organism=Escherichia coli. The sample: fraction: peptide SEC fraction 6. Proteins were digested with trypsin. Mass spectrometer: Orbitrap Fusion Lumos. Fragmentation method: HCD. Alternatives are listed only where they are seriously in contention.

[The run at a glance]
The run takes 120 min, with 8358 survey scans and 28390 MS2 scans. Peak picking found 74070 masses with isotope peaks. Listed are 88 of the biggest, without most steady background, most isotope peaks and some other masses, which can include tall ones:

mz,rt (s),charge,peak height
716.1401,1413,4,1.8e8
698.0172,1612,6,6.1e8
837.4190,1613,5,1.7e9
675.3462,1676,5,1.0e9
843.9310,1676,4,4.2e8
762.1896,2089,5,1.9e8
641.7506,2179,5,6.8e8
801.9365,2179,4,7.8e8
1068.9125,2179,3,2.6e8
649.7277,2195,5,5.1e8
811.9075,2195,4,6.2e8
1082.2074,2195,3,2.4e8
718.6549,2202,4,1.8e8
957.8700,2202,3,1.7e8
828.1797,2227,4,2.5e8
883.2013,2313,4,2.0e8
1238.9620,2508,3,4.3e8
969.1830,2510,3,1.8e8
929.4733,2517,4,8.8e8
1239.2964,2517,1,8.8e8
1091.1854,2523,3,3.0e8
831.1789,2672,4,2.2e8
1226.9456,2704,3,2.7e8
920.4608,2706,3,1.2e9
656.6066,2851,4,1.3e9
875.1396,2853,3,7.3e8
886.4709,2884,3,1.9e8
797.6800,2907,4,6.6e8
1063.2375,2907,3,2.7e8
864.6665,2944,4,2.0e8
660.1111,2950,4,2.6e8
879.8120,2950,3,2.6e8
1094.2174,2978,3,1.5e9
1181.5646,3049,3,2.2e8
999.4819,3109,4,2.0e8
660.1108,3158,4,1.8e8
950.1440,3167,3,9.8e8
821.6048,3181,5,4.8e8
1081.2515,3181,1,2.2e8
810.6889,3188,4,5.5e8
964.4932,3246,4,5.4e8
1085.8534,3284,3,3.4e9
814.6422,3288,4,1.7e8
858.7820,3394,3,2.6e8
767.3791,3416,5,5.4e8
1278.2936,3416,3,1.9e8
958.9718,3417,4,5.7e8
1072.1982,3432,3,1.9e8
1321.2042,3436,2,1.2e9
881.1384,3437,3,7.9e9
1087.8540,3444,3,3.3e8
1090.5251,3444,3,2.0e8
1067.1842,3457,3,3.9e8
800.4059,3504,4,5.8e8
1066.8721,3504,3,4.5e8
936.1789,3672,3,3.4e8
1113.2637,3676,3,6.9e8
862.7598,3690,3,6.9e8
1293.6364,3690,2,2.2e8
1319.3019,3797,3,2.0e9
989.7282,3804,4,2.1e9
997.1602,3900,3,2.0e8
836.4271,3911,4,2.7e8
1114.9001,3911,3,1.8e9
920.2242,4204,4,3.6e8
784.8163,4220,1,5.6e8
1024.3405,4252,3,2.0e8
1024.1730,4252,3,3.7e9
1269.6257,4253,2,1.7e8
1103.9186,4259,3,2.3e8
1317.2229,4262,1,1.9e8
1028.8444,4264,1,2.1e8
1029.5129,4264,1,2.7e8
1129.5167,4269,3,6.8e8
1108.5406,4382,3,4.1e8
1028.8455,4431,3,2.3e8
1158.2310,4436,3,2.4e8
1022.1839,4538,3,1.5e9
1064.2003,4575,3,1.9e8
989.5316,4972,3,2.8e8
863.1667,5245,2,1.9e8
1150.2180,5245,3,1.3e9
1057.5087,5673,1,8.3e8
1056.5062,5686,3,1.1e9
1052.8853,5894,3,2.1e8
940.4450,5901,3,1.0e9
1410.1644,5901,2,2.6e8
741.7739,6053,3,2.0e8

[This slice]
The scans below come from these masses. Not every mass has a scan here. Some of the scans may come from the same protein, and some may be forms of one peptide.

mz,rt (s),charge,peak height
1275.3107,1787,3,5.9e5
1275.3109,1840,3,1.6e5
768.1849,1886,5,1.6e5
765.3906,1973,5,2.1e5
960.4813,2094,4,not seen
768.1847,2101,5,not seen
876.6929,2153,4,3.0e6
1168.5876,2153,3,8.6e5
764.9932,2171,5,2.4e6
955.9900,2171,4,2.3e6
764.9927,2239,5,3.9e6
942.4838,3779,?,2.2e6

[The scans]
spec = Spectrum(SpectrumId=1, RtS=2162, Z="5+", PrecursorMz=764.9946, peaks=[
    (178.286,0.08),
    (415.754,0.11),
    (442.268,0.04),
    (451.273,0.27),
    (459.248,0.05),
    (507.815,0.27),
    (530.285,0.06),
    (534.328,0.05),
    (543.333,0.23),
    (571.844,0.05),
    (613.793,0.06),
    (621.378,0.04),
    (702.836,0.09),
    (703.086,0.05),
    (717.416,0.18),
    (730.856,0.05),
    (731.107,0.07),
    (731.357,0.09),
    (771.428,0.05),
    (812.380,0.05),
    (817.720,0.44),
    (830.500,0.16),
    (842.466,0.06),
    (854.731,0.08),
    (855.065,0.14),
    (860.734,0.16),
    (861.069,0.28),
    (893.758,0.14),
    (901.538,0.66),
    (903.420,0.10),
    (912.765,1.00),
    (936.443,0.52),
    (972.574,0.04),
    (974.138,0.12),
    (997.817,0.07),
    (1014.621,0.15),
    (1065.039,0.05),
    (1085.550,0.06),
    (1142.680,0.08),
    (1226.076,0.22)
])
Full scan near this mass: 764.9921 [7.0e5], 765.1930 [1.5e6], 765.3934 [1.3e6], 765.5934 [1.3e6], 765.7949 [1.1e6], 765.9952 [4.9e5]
Candidate peptides:
1. KTSSLSILAIAGVEPYQEKPGEE(me)YMNEAQLAHFR, probability 15%
2. KTSSLSILAIAGVEPYQEKPGE(me)EYMNEAQLAHFR, probability 15%
The site of the modification is ambiguous.
Protein: RNA polymerase-binding transcription factor DksA (dksA, P0ABS3), if the peptide is right
Assignments (top candidate):
415.75	b8++
442.27	b9-H2O++
451.27	b9++
459.25	y3+
507.82	b10++
530.29	y4+
534.33	b11-H2O++
543.33	b11++
571.84	b12++
621.38	b13++
717.42	b7+
771.43	y6+
817.72	y20+++
830.50	b8+
842.47	y7+
860.73	y21+++
861.07	y21+++ isotope
893.76	y22+++
901.54	b9+
903.42	y15++
912.77	y23+++
936.44	y24+++
974.14	y25+++
997.82	y26+++
1014.62	b10+
1085.55	y9+
1142.68	b12+
1226.08	y20++

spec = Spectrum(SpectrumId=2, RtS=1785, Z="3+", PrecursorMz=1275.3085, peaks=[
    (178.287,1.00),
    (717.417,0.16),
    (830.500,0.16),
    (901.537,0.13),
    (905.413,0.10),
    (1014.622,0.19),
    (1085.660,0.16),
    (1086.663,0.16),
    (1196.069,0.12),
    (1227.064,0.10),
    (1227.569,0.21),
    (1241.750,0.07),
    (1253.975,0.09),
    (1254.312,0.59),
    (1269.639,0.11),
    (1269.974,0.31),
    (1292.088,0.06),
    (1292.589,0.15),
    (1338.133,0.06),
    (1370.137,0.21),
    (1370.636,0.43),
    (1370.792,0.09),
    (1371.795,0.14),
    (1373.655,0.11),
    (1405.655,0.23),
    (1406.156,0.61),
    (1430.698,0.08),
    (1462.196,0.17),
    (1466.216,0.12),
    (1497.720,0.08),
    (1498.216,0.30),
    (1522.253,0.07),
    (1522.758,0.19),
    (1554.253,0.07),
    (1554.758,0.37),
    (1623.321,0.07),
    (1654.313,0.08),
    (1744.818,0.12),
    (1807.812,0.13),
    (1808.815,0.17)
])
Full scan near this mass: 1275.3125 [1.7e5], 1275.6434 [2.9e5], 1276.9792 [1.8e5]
Candidate peptides:
1. KTSSLSILAIAGVEPYQ(deam)EKPGEEYM(ox)NEAQLAHFR, probability 35%
2. KTSSLSILAIAGVEPYQEKPGEEYM(ox)N(deam)EAQLAHFR, probability 30%
3. KTSSLSILAIAGVEPYQEKPGEEYM(ox)NEAQ(deam)LAHFR, probability 15%
The site of the modification is ambiguous.
Protein: RNA polymerase-binding transcription factor DksA (dksA, P0ABS3), if the peptide is right
Assignments (top candidate):
717.42	b7+
830.50	b8+
901.54	b9+
1014.62	b10+
1085.66	b11+
1086.66	b11+ isotope
1227.57	y20++
1241.75	b13+
1253.98	precursor-CH4SO+++
1269.64	precursor-NH3+++
1269.97	precursor-NH3+++ isotope
1292.09	y21++
1292.59	y21++ isotope
1338.13	y23-CH4SO++
1370.14	y23++
1370.64	y23++ isotope
1370.79	b14+
1371.80	b14+ isotope
1373.66	y24-CH4SO++
1405.66	y24++
1406.16	y24++ isotope
1462.20	y25++
1497.72	y26++
1522.25	y27-CH4SO++
1522.76	y27-CH4SO++ isotope
1554.25	y27++
1654.31	y29++
1807.81	y15+
1808.82	y15+ isotope

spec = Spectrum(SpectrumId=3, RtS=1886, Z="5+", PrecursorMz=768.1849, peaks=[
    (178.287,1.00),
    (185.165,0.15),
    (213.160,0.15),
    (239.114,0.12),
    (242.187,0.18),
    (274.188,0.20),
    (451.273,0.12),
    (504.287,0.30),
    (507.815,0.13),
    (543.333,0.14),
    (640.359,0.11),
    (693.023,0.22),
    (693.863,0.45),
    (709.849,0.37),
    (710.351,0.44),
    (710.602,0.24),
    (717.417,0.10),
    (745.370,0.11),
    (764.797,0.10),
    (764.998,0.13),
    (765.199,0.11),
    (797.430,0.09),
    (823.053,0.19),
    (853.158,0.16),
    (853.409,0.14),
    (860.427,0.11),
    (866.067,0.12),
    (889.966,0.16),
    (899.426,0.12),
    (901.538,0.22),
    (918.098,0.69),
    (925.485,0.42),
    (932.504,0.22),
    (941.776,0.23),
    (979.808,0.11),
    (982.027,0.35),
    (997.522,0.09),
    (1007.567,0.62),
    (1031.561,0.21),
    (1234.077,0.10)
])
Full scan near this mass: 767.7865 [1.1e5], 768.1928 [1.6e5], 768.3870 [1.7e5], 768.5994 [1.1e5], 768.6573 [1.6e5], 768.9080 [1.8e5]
Candidate peptides: not identified

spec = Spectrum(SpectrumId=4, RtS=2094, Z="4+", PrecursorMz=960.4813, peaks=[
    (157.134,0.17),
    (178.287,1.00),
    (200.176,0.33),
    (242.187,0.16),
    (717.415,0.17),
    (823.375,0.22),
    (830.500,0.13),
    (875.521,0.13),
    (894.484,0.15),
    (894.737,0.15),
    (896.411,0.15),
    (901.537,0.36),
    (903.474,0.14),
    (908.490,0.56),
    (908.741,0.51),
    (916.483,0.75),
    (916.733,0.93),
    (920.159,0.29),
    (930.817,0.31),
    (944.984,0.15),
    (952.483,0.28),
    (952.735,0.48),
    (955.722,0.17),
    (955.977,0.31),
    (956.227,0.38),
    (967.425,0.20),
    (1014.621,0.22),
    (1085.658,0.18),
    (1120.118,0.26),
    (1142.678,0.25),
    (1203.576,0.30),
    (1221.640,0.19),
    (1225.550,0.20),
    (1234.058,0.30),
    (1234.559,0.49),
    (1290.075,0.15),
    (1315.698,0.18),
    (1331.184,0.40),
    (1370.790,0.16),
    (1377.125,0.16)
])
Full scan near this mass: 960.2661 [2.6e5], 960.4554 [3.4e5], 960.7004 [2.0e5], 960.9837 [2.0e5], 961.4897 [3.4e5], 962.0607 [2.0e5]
Candidate peptides: no reliable match

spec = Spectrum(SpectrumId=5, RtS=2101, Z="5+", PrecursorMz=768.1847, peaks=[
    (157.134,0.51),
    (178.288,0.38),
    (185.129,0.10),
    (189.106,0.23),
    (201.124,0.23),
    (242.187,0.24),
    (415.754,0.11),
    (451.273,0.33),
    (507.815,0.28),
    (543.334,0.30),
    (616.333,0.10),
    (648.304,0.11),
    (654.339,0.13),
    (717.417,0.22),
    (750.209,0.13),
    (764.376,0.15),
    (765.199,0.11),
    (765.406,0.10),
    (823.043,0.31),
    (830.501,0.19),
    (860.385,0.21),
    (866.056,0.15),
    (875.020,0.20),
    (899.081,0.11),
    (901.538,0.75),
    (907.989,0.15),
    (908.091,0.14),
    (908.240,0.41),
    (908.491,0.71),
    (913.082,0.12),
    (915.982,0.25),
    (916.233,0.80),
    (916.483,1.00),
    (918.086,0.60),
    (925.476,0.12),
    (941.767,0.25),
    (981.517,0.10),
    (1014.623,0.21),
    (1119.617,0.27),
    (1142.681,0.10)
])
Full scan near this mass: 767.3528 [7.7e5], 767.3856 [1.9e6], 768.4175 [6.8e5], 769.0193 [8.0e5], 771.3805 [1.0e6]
Candidate peptides:
1. KTSSLSILAIAGVEPYQEKPGE(me)EYM(ox)NEAQLAHFR, probability 5%
2. KTSSLSILAIAGVEPYQEKPGEE(me)YM(ox)NEAQLAHFR, probability 5%
3. KTSSLSILAIAGVEPYQEKPGEEYM(ox)NE(me)AQLAHFR, probability 5%
4. KTSSLSILAIAGVEPYQE(me)KPGEEYM(ox)NEAQLAHFR, probability 5%
The site of the modification is ambiguous.
Protein: RNA polymerase-binding transcription factor DksA (dksA, P0ABS3), if the peptide is right
Assignments (top candidate):
415.75	b8++
451.27	b9++
507.82	b10++
543.33	b11++
717.42	b7+
830.50	b8+
901.54	b9+
1014.62	b10+
1142.68	b12+

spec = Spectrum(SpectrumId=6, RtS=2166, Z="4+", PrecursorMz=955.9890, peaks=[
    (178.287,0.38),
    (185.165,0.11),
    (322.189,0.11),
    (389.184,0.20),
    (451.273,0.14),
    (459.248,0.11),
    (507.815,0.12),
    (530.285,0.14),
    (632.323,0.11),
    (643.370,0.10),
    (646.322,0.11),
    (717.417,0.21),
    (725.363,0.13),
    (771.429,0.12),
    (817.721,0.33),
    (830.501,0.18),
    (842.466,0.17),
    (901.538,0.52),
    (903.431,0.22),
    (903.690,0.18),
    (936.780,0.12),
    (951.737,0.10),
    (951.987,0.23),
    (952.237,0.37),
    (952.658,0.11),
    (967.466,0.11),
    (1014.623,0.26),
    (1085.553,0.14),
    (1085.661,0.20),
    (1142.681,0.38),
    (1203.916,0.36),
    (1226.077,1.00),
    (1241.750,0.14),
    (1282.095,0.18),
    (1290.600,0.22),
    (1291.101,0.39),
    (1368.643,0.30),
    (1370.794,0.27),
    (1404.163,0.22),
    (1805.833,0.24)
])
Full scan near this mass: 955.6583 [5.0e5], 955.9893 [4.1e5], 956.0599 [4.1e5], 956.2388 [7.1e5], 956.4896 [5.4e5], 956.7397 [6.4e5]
Candidate peptides:
1. KTSSLSILAIAGVEPYQEKPGEE(me)YMNEAQLAHFR, probability 40%
2. KTSSLSILAIAGVEPYQEKPGE(me)EYMNEAQLAHFR, probability 40%
The site of the modification is ambiguous.
Protein: RNA polymerase-binding transcription factor DksA (dksA, P0ABS3)
Assignments (top candidate):
322.19	y2+
389.18	internal-PYQ
451.27	b9++
459.25	y3+
507.82	b10++
530.29	y4+
643.37	y5+
646.32	internal-PYQEK
717.42	b7+
771.43	y6+
817.72	y20+++
830.50	b8+
842.47	y7+
901.54	b9+
951.74	precursor-NH3++++
951.99	precursor-NH3++++ isotope
952.24	precursor-NH3++++ 2nd isotope
967.47	y16++
1014.62	b10+
1085.55	y9+
1085.66	b11+
1142.68	b12+
1226.08	y20++
1241.75	b13+
1282.10	y21-NH3++
1290.60	y21++
1291.10	y21++ isotope
1368.64	y23++
1370.79	b14+
1404.16	y24++
1805.83	y15+

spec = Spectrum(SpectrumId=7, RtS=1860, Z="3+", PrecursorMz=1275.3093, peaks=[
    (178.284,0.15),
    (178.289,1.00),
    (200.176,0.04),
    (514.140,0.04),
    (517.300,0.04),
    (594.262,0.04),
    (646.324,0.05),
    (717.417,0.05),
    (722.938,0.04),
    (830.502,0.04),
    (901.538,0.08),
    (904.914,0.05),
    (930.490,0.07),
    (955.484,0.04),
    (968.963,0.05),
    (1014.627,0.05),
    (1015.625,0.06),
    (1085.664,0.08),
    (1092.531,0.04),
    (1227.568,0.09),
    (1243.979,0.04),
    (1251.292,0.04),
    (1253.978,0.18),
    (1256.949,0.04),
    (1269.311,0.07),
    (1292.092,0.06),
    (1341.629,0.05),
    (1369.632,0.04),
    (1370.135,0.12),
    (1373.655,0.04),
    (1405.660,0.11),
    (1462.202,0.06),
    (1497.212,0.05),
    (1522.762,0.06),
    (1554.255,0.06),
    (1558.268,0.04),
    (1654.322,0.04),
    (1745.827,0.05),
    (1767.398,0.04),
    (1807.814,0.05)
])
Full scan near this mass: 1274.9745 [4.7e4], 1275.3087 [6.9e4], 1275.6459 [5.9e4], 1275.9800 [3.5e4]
Candidate peptides:
1. KTSSLSILAIAGVEPYQEKPGEEYM(ox)N(deam)EAQLAHFR, probability 40%
2. KTSSLSILAIAGVEPYQEKPGEEYM(ox)NEAQ(deam)LAHFR, probability 20%
3. KTSSLSILAIAGVEPYQEKP(ox)GEEYMN(deam)EAQLAHFR, probability 5%
The site of the modification is ambiguous.
Protein: RNA polymerase-binding transcription factor DksA (dksA, P0ABS3), if the peptide is right
Assignments (top candidate):
517.30	b5+
646.32	internal-PYQEK
717.42	b7+
830.50	b8+
901.54	b9+
904.91	y15++
968.96	y16++
1014.63	b10+
1015.63	b10+ isotope
1085.66	b11+
1227.57	y20++
1253.98	precursor-CH4SO+++
1269.31	precursor-H2O+++
1292.09	y21++
1341.63	y22++
1370.14	y23++
1373.66	y24-CH4SO++
1405.66	y24++
1462.20	y25++
1554.26	y27++
1654.32	y29++

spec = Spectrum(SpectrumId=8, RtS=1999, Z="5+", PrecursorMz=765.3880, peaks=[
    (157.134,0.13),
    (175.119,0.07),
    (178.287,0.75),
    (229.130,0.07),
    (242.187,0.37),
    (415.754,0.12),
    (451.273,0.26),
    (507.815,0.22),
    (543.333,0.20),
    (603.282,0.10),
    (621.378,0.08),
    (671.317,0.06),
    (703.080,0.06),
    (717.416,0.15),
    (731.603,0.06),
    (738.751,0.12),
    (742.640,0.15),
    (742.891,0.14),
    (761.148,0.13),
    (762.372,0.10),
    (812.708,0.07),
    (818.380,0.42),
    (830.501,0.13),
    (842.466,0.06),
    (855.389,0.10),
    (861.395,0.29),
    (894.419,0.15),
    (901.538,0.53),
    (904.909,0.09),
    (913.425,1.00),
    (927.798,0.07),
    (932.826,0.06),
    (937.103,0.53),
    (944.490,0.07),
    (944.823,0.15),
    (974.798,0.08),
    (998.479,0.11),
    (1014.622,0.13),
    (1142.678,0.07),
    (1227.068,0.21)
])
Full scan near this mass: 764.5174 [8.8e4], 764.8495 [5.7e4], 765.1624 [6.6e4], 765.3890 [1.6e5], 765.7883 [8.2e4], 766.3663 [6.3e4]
Candidate peptides:
1. KTSSLSILAIAGVEPYQEKPGEEYM(ox)NEAQLAHFR, probability 90%
Protein: RNA polymerase-binding transcription factor DksA (dksA, P0ABS3)
Assignments:
175.12	y1+
415.75	b8++
451.27	b9++
507.82	b10++
543.33	b11++
621.38	b13++
717.42	b7+
818.38	y20+++
830.50	b8+
842.47	y7+
861.40	y21+++
894.42	y22+++
901.54	b9+
913.43	y23+++
937.10	y24+++
974.80	y25+++
998.48	y26+++
1014.62	b10+
1142.68	b12+
1227.07	y20++

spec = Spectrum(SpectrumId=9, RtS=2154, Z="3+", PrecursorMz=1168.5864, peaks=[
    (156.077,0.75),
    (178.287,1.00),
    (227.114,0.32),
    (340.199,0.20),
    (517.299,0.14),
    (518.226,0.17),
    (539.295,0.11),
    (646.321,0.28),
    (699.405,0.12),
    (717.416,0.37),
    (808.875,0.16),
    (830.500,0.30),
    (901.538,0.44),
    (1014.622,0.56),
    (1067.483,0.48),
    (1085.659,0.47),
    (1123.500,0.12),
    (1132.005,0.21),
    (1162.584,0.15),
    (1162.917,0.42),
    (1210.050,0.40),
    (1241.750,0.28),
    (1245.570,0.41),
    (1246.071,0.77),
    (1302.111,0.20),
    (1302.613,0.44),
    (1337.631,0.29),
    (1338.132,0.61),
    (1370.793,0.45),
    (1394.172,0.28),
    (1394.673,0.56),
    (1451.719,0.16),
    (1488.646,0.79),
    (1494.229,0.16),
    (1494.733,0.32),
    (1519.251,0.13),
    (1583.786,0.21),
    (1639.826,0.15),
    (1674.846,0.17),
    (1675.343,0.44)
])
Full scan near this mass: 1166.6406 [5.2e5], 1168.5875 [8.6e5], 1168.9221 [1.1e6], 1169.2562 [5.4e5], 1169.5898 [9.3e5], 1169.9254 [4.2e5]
Against scan 8, the neutral mass is about 319.17 Da lighter. Recurring here: that scan's b7+, b8+, b9+ and b10+. Moved by the same mass, divided by the ion's charge: scan 8's y20++ to 1067.48 (y18++ here).
Candidate peptides:
1. KTSSLSILAIAGVEPYQEKPGEEYMNEAQLAH, probability 90%
Protein: RNA polymerase-binding transcription factor DksA (dksA, P0ABS3)
Assignments:
156.08	y1+
227.11	y2+
340.20	y3+
517.30	b5+
518.23	internal-EPYQ
539.30	y5+
646.32	internal-PYQEK
699.41	b7-H2O+
717.42	b7+
808.88	y14++
830.50	b8+
901.54	b9+
1014.62	b10+
1067.48	y18++
1085.66	b11+
1123.50	y19-NH3++
1132.01	y19++
1162.58	precursor-H2O+++
1162.92	precursor-NH3+++
1210.05	y21++
1241.75	b13+
1245.57	y22++
1246.07	y22++ isotope
1302.11	y23++
1302.61	y23++ isotope
1337.63	y24++
1338.13	y24++ isotope
1370.79	b14+
1394.17	y25++
1394.67	y25++ isotope
1488.65	y13+
1494.23	y27++
1494.73	y27++ isotope
1674.85	b31++
1675.34	b31++ isotope

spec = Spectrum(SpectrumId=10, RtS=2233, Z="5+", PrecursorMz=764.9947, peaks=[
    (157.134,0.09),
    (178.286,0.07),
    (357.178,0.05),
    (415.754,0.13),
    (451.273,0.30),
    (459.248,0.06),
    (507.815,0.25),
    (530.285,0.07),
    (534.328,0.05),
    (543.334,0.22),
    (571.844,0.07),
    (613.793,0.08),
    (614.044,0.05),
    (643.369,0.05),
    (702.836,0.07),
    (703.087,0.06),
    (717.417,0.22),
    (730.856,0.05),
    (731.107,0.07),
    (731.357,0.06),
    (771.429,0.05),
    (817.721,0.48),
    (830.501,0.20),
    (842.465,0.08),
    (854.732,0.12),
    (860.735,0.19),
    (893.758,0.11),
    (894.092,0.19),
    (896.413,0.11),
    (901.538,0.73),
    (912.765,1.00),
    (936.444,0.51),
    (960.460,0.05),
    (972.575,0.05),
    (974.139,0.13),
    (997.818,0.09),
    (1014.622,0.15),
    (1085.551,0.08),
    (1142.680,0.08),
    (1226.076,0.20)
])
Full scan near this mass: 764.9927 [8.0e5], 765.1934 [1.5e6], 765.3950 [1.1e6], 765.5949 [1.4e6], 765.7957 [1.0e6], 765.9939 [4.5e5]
Candidate peptides:
1. KTSSLSILAIAGVEPYQE(me)KPGEEYMNEAQLAHFR, probability 35%
Protein: RNA polymerase-binding transcription factor DksA (dksA, P0ABS3), if the peptide is right
Assignments:
357.18	internal-AGVE
415.75	b8++
451.27	b9++
459.25	y3+
507.82	b10++
530.29	y4+
534.33	b11-H2O++
543.33	b11++
571.84	b12++
643.37	y5+
717.42	b7+
771.43	y6+
817.72	y20+++
830.50	b8+
842.47	y7+
860.74	y21+++
893.76	y22+++
894.09	y22+++ isotope
896.41	y15++
901.54	b9+
912.77	y23+++
936.44	y24+++
960.46	y16++
974.14	y25+++
997.82	y26+++
1014.62	b10+
1085.55	y9+
1142.68	b12+
1226.08	y20++

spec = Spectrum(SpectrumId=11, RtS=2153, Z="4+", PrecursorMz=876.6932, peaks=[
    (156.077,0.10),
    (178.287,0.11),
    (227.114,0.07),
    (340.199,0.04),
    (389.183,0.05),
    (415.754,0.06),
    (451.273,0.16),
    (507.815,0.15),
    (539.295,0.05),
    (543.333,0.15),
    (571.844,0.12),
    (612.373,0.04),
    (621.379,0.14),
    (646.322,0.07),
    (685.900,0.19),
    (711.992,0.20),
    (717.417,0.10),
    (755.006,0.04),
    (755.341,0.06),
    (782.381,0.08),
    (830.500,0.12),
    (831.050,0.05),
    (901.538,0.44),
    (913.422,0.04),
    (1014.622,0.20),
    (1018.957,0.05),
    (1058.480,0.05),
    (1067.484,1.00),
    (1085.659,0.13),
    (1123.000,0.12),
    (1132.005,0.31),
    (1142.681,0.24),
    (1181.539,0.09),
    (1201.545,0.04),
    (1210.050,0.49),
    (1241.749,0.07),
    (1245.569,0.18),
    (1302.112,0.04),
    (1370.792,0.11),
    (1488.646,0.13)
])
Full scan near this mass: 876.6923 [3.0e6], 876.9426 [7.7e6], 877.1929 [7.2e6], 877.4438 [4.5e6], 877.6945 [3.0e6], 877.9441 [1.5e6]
Same neutral mass as scan 9, at another charge and at about the same time. The peaks in common include that scan's y3+, y5+, y13+, y18++, y19++, y21++, y22++ and y23++.
Candidate peptides:
1. KTSSLSILAIAGVEPYQEKPGEEYMNEAQLAH, probability 99%
Protein: RNA polymerase-binding transcription factor DksA (dksA, P0ABS3)
Assignments:
156.08	y1+
227.11	y2+
340.20	y3+
389.18	internal-PYQ
415.75	b8++
451.27	b9++
507.82	b10++
539.30	y5+
543.33	b11++
571.84	b12++
612.37	b13-H2O++
621.38	b13++
646.32	internal-PYQEK
685.90	b14++
711.99	y18+++
717.42	b7+
755.01	y19+++
755.34	y19+++ isotope
782.38	y7+
830.50	b8+
901.54	b9+
913.42	y8+
1014.62	b10+
1018.96	y17++
1058.48	y9-H2O+
1067.48	y18++
1085.66	b11+
1123.00	y19-H2O++
1132.01	y19++
1142.68	b12+
1181.54	y20++
1201.55	y21-NH3++
1210.05	y21++
1241.75	b13+
1245.57	y22++
1302.11	y23++
1370.79	b14+
1488.65	y13+

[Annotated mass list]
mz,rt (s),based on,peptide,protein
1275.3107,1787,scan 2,KTSSLSILAIAGVEPYQ(deam)EKPGEEYM(ox)NEAQLAHFR (only a guess),"dksA, if the peptide is right"
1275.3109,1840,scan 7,KTSSLSILAIAGVEPYQEKPGEEYM(ox)N(deam)EAQLAHFR (only a guess),"dksA, if the peptide is right"
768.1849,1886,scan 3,not assigned,-
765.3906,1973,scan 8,KTSSLSILAIAGVEPYQEKPGEEYM(ox)NEAQLAHFR,dksA
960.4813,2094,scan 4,not assigned,-
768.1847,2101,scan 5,KTSSLSILAIAGVEPYQEKPGE(me)EYM(ox)NEAQLAHFR (only a guess),"dksA, if the peptide is right"
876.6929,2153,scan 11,KTSSLSILAIAGVEPYQEKPGEEYMNEAQLAH,dksA
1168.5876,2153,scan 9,KTSSLSILAIAGVEPYQEKPGEEYMNEAQLAH,dksA
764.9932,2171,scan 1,KTSSLSILAIAGVEPYQEKPGEE(me)YMNEAQLAHFR (only a guess),"dksA, if the peptide is right"
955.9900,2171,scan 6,KTSSLSILAIAGVEPYQEKPGEE(me)YMNEAQLAHFR (site uncertain),dksA
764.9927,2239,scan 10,KTSSLSILAIAGVEPYQE(me)KPGEEYMNEAQLAHFR (only a guess),"dksA, if the peptide is right"
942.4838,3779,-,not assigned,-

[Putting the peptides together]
- Scans 6, 8, 9 and 11: 2 peptides of RNA polymerase-binding transcription factor DksA (dksA, P0ABS3). These scans cover residues 8-41 of its 151 residues. Scans 1, 2, 5, 7 and 10 may belong here too.